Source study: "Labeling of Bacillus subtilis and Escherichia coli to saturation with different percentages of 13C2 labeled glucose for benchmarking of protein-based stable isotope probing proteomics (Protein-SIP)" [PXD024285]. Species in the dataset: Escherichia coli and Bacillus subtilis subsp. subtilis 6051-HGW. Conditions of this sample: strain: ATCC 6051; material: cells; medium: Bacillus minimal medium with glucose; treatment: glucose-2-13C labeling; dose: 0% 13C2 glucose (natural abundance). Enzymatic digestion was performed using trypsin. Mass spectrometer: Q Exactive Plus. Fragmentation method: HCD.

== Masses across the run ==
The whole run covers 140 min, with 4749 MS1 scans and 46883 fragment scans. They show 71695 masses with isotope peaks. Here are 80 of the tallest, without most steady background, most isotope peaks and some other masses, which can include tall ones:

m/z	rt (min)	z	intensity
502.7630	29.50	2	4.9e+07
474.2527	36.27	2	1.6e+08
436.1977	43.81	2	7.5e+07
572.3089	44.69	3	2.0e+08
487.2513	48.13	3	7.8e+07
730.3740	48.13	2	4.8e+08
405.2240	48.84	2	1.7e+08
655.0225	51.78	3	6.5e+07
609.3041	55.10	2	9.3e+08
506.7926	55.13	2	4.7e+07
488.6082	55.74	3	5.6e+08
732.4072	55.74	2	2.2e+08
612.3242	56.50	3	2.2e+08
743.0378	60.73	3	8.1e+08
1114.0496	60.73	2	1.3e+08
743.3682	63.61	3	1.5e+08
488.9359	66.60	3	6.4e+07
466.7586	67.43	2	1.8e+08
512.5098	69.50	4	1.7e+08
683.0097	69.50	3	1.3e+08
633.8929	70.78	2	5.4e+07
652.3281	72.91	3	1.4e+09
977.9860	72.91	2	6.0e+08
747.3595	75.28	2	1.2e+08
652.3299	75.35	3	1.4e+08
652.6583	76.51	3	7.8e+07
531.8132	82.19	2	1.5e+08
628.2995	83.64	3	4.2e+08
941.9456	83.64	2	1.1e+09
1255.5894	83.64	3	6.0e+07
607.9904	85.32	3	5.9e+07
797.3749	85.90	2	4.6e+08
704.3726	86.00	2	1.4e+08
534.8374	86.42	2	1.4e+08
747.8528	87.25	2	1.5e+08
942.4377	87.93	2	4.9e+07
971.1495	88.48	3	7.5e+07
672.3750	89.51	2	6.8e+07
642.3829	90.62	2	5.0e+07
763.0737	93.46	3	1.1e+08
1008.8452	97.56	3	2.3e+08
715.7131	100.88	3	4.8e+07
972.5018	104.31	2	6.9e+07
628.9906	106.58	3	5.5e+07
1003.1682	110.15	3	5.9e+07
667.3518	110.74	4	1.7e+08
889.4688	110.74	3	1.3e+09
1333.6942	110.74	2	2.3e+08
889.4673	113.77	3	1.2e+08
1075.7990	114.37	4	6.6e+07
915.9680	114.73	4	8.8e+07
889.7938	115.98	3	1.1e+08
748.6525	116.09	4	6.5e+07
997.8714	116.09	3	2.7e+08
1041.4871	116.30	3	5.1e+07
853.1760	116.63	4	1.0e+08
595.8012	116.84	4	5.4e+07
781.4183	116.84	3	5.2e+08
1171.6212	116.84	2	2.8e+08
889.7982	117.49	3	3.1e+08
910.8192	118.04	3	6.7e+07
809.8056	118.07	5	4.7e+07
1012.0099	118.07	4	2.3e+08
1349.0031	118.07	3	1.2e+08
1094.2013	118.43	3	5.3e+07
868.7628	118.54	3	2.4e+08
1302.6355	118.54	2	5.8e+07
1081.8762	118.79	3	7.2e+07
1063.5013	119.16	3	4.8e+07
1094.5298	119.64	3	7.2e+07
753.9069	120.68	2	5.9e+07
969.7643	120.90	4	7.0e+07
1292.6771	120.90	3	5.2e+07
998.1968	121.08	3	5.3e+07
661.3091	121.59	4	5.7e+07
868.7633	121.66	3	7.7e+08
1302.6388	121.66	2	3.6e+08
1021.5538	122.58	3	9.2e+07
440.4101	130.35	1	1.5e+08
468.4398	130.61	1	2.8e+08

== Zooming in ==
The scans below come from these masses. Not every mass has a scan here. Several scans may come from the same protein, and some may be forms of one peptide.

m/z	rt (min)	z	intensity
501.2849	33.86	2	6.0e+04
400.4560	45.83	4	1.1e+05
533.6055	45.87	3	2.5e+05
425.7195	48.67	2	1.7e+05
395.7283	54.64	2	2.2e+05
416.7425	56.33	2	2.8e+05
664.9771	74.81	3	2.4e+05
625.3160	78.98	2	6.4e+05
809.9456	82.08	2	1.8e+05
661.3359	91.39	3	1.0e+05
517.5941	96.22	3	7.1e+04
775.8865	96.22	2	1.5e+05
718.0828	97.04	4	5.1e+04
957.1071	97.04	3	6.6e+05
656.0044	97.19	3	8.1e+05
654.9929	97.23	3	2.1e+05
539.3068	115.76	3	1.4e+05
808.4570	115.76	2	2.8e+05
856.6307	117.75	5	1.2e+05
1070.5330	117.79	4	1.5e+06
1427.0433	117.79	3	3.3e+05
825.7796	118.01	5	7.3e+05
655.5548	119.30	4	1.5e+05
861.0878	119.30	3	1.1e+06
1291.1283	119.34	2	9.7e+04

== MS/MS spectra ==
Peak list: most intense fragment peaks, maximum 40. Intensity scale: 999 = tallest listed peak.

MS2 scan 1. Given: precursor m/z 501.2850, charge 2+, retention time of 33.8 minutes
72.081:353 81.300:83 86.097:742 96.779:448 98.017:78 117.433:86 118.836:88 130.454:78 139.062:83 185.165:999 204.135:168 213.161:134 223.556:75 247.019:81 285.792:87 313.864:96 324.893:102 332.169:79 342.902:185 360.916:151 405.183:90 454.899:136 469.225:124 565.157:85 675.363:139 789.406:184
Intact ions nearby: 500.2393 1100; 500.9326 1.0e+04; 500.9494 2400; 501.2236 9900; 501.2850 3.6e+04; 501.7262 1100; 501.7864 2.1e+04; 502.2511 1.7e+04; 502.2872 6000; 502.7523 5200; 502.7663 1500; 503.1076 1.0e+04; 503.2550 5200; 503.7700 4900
Candidates, best first:
* VINVEKDGK (confidence 0.90)
Protein: Uncharacterized protein YabR (yabR, P37560)
Identified fragments: V immonium = 72.08, L/I immonium = 86.10, a2 = 185.17, y2 = 204.14, b2 = 213.16, y6 = 675.36, y7 = 789.41

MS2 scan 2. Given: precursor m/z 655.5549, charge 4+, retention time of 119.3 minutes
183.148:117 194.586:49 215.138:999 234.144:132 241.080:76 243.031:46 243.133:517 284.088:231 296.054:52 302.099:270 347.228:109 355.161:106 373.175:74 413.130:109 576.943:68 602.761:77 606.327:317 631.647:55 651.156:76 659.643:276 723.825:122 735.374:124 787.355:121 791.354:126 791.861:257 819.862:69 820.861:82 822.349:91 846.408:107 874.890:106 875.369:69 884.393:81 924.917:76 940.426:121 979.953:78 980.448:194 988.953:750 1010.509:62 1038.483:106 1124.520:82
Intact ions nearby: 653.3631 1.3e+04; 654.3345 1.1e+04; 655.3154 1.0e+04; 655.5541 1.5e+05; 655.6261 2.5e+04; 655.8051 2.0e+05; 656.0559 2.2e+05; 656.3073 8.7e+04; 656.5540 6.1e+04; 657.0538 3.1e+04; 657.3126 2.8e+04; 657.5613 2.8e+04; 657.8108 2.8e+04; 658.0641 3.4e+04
Candidates, best first:
* LEEGDVPLEQAINYFQEGMALSK + a calcium ion in place of two protons (+37.947 Da) (site open) (confidence 0.40)
Protein: Exodeoxyribonuclease 7 small subunit (xseB, P54522), if the peptide is right
Identified fragments: a2 = 215.14, y2 = 234.14, b2 = 243.13, int EGD-H2O = 284.09, int E[Cation:Ca]Q = 296.05, int EGD = 302.10, y3 = 347.23, y6 = 606.33, y7 = 735.37, y8-NH3 = 846.41, y15-H2O^2+ = 874.89, y15-NH3^2+ = 875.37, y16^2+ = 940.43, y17-H2O^2+ = 979.95, y17-NH3^2+ = 980.45, y17^2+ = 988.95, y9 = 1010.51, y18^2+ = 1038.48, y20^2+ = 1124.52

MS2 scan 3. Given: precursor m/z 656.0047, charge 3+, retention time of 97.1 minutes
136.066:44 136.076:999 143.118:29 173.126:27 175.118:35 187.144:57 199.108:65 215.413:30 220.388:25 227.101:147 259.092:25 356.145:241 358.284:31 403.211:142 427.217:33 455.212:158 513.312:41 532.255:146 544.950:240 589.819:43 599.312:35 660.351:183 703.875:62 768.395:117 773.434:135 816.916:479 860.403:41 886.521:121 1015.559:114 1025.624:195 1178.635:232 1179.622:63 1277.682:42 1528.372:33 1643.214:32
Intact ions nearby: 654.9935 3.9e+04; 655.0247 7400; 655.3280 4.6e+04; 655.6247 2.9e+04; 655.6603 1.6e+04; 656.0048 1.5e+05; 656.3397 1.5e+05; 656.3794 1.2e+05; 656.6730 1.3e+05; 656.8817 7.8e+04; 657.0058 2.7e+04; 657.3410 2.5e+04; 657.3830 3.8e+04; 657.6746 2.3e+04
Candidates, best first:
* LGYPEEVYELLKEPMR (confidence 0.99)
Protein: Cryptic catabolic NAD-specific glutamate dehydrogenase GudB (gudB, P50735)
Identified fragments: Y immonium = 136.08, a2 = 143.12, y1 = 175.12, int PE-CO = 199.11, int PE = 227.10, int EE = 259.09, int PEE = 356.15, y3 = 403.21, int PEEV = 455.21, y4 = 532.26, y13^3+ = 544.95, y9^2+ = 589.82, y5 = 660.35, y11^2+ = 703.88, y12^2+ = 768.40, y6 = 773.43, y13^2+ = 816.92, y7 = 886.52, y8 = 1015.56, y9 = 1178.64, y10 = 1277.68

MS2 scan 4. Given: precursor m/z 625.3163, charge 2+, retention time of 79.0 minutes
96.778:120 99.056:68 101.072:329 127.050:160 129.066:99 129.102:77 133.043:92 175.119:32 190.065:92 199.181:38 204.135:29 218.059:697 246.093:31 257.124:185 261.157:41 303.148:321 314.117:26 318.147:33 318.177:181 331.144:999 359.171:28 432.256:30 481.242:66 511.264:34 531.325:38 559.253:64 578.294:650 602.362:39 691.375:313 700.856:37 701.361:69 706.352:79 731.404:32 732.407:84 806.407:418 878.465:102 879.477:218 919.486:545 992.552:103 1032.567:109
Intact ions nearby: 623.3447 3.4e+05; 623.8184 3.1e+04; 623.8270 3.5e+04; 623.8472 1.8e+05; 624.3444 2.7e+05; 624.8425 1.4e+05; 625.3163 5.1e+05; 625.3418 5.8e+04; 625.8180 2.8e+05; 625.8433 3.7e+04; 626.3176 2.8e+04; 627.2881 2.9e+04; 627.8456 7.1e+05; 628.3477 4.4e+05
Candidates, best first:
* C[Carbamidomethyl]GIIDLPYGGGK (confidence 0.99)
Protein: Cryptic catabolic NAD-specific glutamate dehydrogenase GudB (gudB, P50735)
Identified fragments: y1-H2O = 129.10, a1 = 133.04, a2 = 190.07, y2 = 204.14, b2 = 218.06, y3 = 261.16, a3 = 303.15, int PYG = 318.15, y4 = 318.18, b3 = 331.14, y5 = 481.24, b5 = 559.25, y6 = 578.29, y7 = 691.38, y8 = 806.41, y9 = 919.49, y10 = 1032.57

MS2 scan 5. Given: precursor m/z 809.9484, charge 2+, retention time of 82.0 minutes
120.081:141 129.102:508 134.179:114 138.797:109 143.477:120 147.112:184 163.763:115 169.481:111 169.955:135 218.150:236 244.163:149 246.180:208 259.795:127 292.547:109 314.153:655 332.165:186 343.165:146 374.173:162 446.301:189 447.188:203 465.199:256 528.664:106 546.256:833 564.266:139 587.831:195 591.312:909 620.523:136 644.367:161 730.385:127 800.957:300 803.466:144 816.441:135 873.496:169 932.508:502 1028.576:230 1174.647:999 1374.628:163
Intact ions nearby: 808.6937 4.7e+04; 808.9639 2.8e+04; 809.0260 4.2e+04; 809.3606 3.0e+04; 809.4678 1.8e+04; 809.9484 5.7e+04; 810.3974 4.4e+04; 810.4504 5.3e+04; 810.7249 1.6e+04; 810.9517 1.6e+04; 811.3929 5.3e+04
Candidates, best first:
* MSLIGK[Carbamidomethyl]EVLPFEAK (confidence 0.75)
Protein: Alkyl hydroperoxide reductase C (ahpC, P80239), if the peptide is right
Identified fragments: F immonium = 120.08, y1-H2O = 129.10, y1 = 147.11, y2 = 218.15, b3-H2O = 314.15, b3 = 332.17, int PFE = 374.17, y10^2+ = 587.83, y5 = 591.31, y11^2+ = 644.37, parent-H2O^2+ = 800.96, y7 = 803.47, b7 = 816.44, y8 = 932.51, b9 = 1028.58, y10 = 1174.65

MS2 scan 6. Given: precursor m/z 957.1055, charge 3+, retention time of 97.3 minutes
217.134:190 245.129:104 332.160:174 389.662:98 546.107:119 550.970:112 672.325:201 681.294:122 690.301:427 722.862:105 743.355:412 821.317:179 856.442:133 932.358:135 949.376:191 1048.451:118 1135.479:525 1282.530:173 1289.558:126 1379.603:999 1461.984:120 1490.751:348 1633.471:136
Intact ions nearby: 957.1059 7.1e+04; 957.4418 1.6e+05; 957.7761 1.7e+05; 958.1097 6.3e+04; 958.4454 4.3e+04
Candidates, best first:
* QMDFILKEDGELAPFSVQEEDEGDK (confidence 0.90)
Protein: Exodeoxyribonuclease 7 small subunit (xseB, P54522)
Identified fragments: int PF-CO = 217.13, int PF = 245.13, int PFS = 332.16, y12-H2O^2+ = 681.29, y12^2+ = 690.30, y7 = 821.32, y8-NH3 = 932.36, y8 = 949.38, y9 = 1048.45, y10 = 1135.48, y11 = 1282.53, b11-NH3 = 1289.56, y12 = 1379.60

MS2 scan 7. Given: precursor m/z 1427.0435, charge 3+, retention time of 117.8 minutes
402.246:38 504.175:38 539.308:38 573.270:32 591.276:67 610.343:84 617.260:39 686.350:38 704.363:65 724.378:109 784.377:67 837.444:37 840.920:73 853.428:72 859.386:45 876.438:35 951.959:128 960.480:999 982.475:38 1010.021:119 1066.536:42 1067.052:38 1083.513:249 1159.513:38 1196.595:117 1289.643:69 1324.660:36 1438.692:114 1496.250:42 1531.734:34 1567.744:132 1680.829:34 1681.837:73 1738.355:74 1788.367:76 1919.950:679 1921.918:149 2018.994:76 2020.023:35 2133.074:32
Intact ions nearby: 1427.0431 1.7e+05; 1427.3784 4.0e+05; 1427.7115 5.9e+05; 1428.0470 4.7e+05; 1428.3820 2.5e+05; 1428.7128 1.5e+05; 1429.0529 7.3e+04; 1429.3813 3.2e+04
Candidates, best first:
* LFNDTITNQELLELDC[Carbamidomethyl]DILVPAAIENQITEENAHNIR (confidence 0.99)
Protein: Cryptic catabolic NAD-specific glutamate dehydrogenase GudB (gudB, P50735)
Identified fragments: y3 = 402.25, int LDC[Carbamidomethyl]D = 504.18, y4 = 539.31, b5-H2O = 573.27, b5 = 591.28, y5 = 610.34, b6-H2O = 686.35, b6 = 704.36, y6 = 724.38, y13^2+ = 784.38, y14^2+ = 840.92, y7 = 853.43, y15^2+ = 876.44, y17-NH3^2+ = 951.96, y17^2+ = 960.48, y8 = 982.48, y18^2+ = 1010.02, y9 = 1083.51, b10-NH3 = 1159.51, y10 = 1196.60, b11 = 1289.64, y11 = 1324.66, y12 = 1438.69, y13 = 1567.74, y14 = 1680.83, y31^2+ = 1788.37, y17 = 1919.95, y18 = 2018.99

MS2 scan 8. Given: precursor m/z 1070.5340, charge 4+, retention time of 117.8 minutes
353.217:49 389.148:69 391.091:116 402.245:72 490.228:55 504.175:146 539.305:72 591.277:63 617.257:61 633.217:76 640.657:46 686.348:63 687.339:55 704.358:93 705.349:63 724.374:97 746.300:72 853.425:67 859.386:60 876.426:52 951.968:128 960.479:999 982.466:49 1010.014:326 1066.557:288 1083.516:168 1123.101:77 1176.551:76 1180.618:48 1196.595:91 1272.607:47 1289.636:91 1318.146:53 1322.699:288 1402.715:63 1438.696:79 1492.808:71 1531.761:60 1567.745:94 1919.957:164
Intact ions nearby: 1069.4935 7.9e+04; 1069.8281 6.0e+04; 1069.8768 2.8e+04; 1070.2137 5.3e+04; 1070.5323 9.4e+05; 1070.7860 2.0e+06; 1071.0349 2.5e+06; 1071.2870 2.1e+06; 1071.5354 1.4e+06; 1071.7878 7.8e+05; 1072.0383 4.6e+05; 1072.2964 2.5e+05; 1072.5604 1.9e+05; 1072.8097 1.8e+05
Same neutral mass as scan 7, in a different charge state and at about the same time. Recurring here: scan 7's y9, y10, y12, y13, y15^2+, y17, y17^2+ and y18^2+.
Candidates, best first:
* LFNDTITNQELLELDC[Carbamidomethyl]DILVPAAIENQITEENAHNIR (confidence 0.99)
Protein: Cryptic catabolic NAD-specific glutamate dehydrogenase GudB (gudB, P50735)
Identified fragments: int PAAI = 353.22, int LDC[Carbamidomethyl] = 389.15, int DC[Carbamidomethyl]D = 391.09, y3 = 402.25, b4 = 490.23, int LDC[Carbamidomethyl]D = 504.18, y4 = 539.31, b5 = 591.28, y17^3+ = 640.66, b6-H2O = 686.35, b6-NH3 = 687.34, b6 = 704.36, y7 = 853.43, y15^2+ = 876.43, y17-NH3^2+ = 951.97, y17^2+ = 960.48, y8 = 982.47, y18^2+ = 1010.01, y19^2+ = 1066.56, y9 = 1083.52, y20^2+ = 1123.10, b10 = 1176.55, y21^2+ = 1180.62, y10 = 1196.60, b11-NH3 = 1272.61, b11 = 1289.64, y23^2+ = 1318.15, b12 = 1402.72, y12 = 1438.70, b13 = 1531.76, y13 = 1567.75, y17 = 1919.96

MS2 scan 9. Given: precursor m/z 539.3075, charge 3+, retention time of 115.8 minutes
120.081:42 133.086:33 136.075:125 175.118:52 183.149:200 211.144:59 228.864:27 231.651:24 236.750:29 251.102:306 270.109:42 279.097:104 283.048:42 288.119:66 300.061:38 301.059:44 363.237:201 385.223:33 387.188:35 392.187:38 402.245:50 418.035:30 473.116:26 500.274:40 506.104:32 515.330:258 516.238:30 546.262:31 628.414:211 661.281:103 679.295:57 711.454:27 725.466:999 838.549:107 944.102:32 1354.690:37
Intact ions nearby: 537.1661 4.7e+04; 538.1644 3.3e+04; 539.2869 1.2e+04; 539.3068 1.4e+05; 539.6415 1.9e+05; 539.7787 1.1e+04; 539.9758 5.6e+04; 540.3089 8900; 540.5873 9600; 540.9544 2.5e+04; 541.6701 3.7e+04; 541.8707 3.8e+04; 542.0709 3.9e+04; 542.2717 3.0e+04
Candidates, best first:
* DYIDTAVIPLINIR (confidence 0.99)
Protein: Uncharacterized protein YpiF (ypiF, P54391)
Identified fragments: Y immonium = 136.08, y1 = 175.12, int IP-CO = 183.15, int IP = 211.14, a2 = 251.10, int DTA-H2O = 270.11, b2 = 279.10, int DTA = 288.12, y6^2+ = 363.24, y3-NH3 = 385.22, int DTAV = 387.19, y3 = 402.25, y4 = 515.33, y5 = 628.41, b6-H2O = 661.28, b6 = 679.30, y6 = 725.47, y7 = 838.55

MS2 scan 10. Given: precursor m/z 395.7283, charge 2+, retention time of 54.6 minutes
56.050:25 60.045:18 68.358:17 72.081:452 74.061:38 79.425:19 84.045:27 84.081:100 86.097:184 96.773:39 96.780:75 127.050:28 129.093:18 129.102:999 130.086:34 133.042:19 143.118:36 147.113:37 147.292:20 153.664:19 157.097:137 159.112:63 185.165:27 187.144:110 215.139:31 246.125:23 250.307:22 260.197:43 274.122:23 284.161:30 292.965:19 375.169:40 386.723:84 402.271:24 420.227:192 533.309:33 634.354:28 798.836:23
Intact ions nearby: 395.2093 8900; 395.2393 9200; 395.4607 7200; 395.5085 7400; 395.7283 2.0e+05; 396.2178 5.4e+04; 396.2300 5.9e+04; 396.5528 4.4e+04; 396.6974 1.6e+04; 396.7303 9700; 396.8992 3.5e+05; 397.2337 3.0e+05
Candidates, best first:
* GVTIC[Carbamidomethyl]IK (confidence 0.98)
Protein: Cryptic catabolic NAD-specific glutamate dehydrogenase GudB (gudB, P50735)
Identified fragments: V immonium = 72.08, T immonium = 74.06, K-NH3 immonium = 84.08, L/I immonium = 86.10, a2 = 129.10, y1-NH3 = 130.09, C(cam) immonium = 133.04, y1 = 147.11, b2 = 157.10, int TI-CO = 187.14, int TI = 215.14, int IC[Carbamidomethyl]-CO = 246.13, y2 = 260.20, int IC[Carbamidomethyl] = 274.12, int TIC[Carbamidomethyl] = 375.17, parent-H2O^2+ = 386.72, y3 = 420.23, y4 = 533.31, y5 = 634.35

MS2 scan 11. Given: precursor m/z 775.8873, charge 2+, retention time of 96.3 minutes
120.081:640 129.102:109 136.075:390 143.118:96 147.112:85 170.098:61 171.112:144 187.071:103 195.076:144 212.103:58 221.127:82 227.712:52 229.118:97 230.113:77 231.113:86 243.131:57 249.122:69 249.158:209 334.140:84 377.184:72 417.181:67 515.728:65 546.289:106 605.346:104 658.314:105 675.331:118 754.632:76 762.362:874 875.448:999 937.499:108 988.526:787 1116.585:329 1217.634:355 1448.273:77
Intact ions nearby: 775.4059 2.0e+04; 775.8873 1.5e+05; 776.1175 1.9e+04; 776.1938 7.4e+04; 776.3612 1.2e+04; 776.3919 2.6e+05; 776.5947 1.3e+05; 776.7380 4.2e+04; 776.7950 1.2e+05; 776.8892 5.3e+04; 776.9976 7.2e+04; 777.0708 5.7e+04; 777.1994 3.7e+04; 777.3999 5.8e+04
Candidates, best first:
* GEFTQLLSEELER (confidence 0.99)
Protein: Uncharacterized protein YpiF (ypiF, P54391)
Identified fragments: F immonium = 120.08, b2 = 187.07, int TQ-H2O = 212.10, int FT-CO = 221.13, int TQ = 230.11, int FT-H2O = 231.11, int FT = 249.12, b3 = 334.14, int FTQ = 377.18, b4-H2O = 417.18, y4 = 546.29, b6-H2O = 658.31, y5 = 675.33, y6 = 762.36, y7 = 875.45, y8 = 988.53, y9 = 1116.59, y10 = 1217.63

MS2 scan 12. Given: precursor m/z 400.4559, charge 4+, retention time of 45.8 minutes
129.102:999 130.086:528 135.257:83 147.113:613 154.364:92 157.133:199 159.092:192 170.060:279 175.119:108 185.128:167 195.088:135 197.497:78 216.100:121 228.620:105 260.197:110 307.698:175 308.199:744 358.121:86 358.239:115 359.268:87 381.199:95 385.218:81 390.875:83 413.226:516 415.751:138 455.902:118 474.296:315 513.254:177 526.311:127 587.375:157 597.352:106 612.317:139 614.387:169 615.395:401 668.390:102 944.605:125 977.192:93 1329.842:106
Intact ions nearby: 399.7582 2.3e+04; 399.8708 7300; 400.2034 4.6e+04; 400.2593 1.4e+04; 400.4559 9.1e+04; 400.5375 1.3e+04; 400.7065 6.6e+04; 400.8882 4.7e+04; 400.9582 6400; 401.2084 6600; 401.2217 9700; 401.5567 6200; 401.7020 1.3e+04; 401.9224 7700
Candidates, best first:
* NTGHTEEDKLDVLK (confidence 0.99)
Protein: Cryptic catabolic NAD-specific glutamate dehydrogenase GudB (gudB, P50735)
Identified fragments: y1-H2O = 129.10, y1-NH3 = 130.09, y1 = 147.11, b2 = 216.10, y2 = 260.20, y6^2+ = 358.24, y3 = 359.27, y7^2+ = 415.75, y4 = 474.30, y5 = 587.38

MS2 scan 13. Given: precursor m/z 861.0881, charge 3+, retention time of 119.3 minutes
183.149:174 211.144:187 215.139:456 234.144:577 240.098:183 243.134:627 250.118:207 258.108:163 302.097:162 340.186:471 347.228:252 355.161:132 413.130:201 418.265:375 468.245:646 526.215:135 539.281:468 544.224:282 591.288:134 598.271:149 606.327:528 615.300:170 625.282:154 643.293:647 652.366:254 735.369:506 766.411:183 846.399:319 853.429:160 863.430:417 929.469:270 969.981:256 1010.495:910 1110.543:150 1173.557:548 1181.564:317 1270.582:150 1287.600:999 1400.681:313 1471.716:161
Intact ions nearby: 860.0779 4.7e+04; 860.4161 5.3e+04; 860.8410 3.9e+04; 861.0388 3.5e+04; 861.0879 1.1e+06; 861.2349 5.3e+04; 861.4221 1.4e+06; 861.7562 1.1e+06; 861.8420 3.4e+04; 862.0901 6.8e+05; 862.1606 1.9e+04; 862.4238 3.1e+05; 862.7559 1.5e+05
Candidates, best first:
* LEEGDVPLEQAINYFQEGMALSK (confidence 0.99)
Protein: Exodeoxyribonuclease 7 small subunit (xseB, P54522)
Identified fragments: int PL-CO = 183.15, int PL = 211.14, a2 = 215.14, y2 = 234.14, int EQ-H2O = 240.10, b2 = 243.13, int EQ = 258.11, int EGD = 302.10, int PLE = 340.19, y3 = 347.23, y4 = 418.27, int PLEQ = 468.25, b5-H2O = 526.22, int PLEQA = 539.28, b5 = 544.22, y6 = 606.33, a6 = 615.30, b6-H2O = 625.28, b6 = 643.29, int PLEQAI = 652.37, y7 = 735.37, y8-NH3 = 846.40, b8 = 853.43, y8 = 863.43, y17^2+ = 969.98, y9 = 1010.50, y10 = 1173.56, b11 = 1181.56, y11-NH3 = 1270.58, y11 = 1287.60, y12 = 1400.68, y13 = 1471.72

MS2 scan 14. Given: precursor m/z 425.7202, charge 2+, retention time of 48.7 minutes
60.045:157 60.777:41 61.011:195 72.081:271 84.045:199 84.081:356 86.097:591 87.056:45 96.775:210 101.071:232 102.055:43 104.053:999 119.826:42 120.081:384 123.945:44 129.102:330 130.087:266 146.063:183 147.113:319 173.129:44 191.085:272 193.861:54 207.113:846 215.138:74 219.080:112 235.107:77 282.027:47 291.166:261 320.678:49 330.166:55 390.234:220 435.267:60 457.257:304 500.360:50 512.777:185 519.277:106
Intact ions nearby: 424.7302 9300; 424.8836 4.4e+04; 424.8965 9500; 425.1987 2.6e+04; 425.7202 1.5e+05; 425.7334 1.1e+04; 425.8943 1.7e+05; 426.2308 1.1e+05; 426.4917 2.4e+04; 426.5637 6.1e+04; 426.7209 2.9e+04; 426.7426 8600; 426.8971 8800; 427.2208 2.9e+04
Candidates, best first:
* MSIEVGSK (confidence 0.99)
Protein: Uncharacterized protein YabR (yabR, P37560)
Identified fragments: S immonium = 60.05, V immonium = 72.08, E-H2O immonium = 84.05, K-NH3 immonium = 84.08, L/I immonium = 86.10, E immonium = 102.06, M immonium = 104.05, y1-H2O = 129.10, y1-NH3 = 130.09, y1 = 147.11, a2 = 191.09, b2 = 219.08, y3 = 291.17, int SIE = 330.17, y4 = 390.23, y5 = 519.28

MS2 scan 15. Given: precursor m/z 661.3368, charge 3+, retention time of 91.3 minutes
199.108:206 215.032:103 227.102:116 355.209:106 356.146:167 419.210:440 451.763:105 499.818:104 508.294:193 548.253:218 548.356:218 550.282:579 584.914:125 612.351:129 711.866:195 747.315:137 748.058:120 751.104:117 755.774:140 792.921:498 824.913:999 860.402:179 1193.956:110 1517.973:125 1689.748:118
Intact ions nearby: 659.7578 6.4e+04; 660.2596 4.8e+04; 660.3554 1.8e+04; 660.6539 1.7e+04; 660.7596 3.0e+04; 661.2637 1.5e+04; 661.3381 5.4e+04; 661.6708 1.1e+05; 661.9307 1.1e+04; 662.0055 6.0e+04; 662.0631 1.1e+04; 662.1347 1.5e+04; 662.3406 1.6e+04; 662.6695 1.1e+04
Compared with scan 3, this peptide measures about 16.00 Da heavier. Shifted by that mass, divided by the ion's charge: scan 3's y3 to 419.21, y4 to 548.25, y11^2+ to 711.87, y13^2+ to 824.91, y13^3+ to 550.28.
Candidates, best first:
* LGYPEEVYELLKEPM[Oxidation]R (confidence 0.90)
Protein: Cryptic catabolic NAD-specific glutamate dehydrogenase GudB (gudB, P50735)
Identified fragments: y3-CH4SO = 355.21, int PEE = 356.15, y3 = 419.21, y7^2+ = 451.76, y4 = 548.25, y13^3+ = 550.28, y5-CH4SO = 612.35, y11^2+ = 711.87, y13-CH4SO^2+ = 792.92, y13^2+ = 824.91

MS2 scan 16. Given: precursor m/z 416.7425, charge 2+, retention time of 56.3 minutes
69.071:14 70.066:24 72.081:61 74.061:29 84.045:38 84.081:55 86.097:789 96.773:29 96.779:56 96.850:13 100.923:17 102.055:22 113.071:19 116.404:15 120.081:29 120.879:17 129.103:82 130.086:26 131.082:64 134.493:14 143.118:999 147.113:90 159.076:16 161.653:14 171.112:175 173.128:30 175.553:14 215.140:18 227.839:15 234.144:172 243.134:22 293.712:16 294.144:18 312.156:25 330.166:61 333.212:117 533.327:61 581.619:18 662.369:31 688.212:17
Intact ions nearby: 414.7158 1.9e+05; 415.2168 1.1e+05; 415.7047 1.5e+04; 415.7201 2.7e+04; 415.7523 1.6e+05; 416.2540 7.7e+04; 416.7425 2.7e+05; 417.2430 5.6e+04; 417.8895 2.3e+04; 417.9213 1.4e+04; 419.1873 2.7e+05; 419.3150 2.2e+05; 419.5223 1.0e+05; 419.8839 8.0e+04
Candidates, best first:
* GLESIVSK (confidence 0.95)
Protein: Exodeoxyribonuclease 7 small subunit (xseB, P54522)
Identified fragments: V immonium = 72.08, E-H2O immonium = 84.05, K-NH3 immonium = 84.08, L/I immonium = 86.10, E immonium = 102.06, y1-H2O = 129.10, y1-NH3 = 130.09, a2 = 143.12, y1 = 147.11, b2 = 171.11, y4-NH3^2+ = 215.14, y2 = 234.14, int LE = 243.13, int LES-H2O = 312.16, int LES = 330.17, y3 = 333.21, y5 = 533.33, y6 = 662.37

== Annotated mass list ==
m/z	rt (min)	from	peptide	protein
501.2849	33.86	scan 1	VINVEKDGK	yabR
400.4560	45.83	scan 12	NTGHTEEDKLDVLK	gudB
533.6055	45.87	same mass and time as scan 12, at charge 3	NTGHTEEDKLDVLK	gudB
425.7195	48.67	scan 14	MSIEVGSK	yabR
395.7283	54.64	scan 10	GVTIC[Carbamidomethyl]IK	gudB
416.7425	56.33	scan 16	GLESIVSK	xseB
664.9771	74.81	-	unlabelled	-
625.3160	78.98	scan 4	C[Carbamidomethyl]GIIDLPYGGGK	gudB
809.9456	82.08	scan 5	MSLIGK[Carbamidomethyl]EVLPFEAK (uncertain)	ahpC, if the peptide is right
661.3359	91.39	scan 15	LGYPEEVYELLKEPM[Oxidation]R	gudB
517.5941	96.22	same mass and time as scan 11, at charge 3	GEFTQLLSEELER	ypiF
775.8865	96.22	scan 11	GEFTQLLSEELER	ypiF
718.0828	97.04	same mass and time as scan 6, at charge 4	QMDFILKEDGELAPFSVQEEDEGDK	xseB
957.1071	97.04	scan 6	QMDFILKEDGELAPFSVQEEDEGDK	xseB
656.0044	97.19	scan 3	LGYPEEVYELLKEPMR	gudB
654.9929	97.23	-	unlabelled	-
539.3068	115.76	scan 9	DYIDTAVIPLINIR	ypiF
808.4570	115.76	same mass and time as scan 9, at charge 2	DYIDTAVIPLINIR	ypiF
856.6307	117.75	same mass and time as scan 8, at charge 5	LFNDTITNQELLELDC[Carbamidomethyl]DILVPAAIENQITEENAHNIR	gudB
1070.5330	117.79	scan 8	LFNDTITNQELLELDC[Carbamidomethyl]DILVPAAIENQITEENAHNIR	gudB
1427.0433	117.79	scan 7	LFNDTITNQELLELDC[Carbamidomethyl]DILVPAAIENQITEENAHNIR	gudB
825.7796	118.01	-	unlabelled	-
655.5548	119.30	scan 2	LEEGDVPLEQAINYFQEGMALSK with a calcium ion in place of two protons (+37.947 Da); the site is not settled (only a guess)	xseB, if the peptide is right
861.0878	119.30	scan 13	LEEGDVPLEQAINYFQEGMALSK	xseB
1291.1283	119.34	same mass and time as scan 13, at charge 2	LEEGDVPLEQAINYFQEGMALSK	xseB

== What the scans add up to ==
- Scans 1 and 14: 2 peptides of Uncharacterized protein YabR (yabR, P37560). These scans cover residues 1-8 and 60-68 of its 128 residues.
- Scans 3, 4, 7, 8, 10, 12 and 15: 5 peptides of Cryptic catabolic NAD-specific glutamate dehydrogenase GudB (gudB, P50735). These scans cover residues 6-19, 32-47, 108-119, 206-212 and 284-320 of its 427 residues.
- Scans 6, 13 and 16: 3 peptides of Exodeoxyribonuclease 7 small subunit (xseB, P54522). These scans cover residues 18-48 and 60-84 of its 84 residues. Scan 2 may belong here too.
- Scans 9 and 11: 2 peptides of Uncharacterized protein YpiF (ypiF, P54391). These scans cover residues 16-29 and 41-53 of its 148 residues.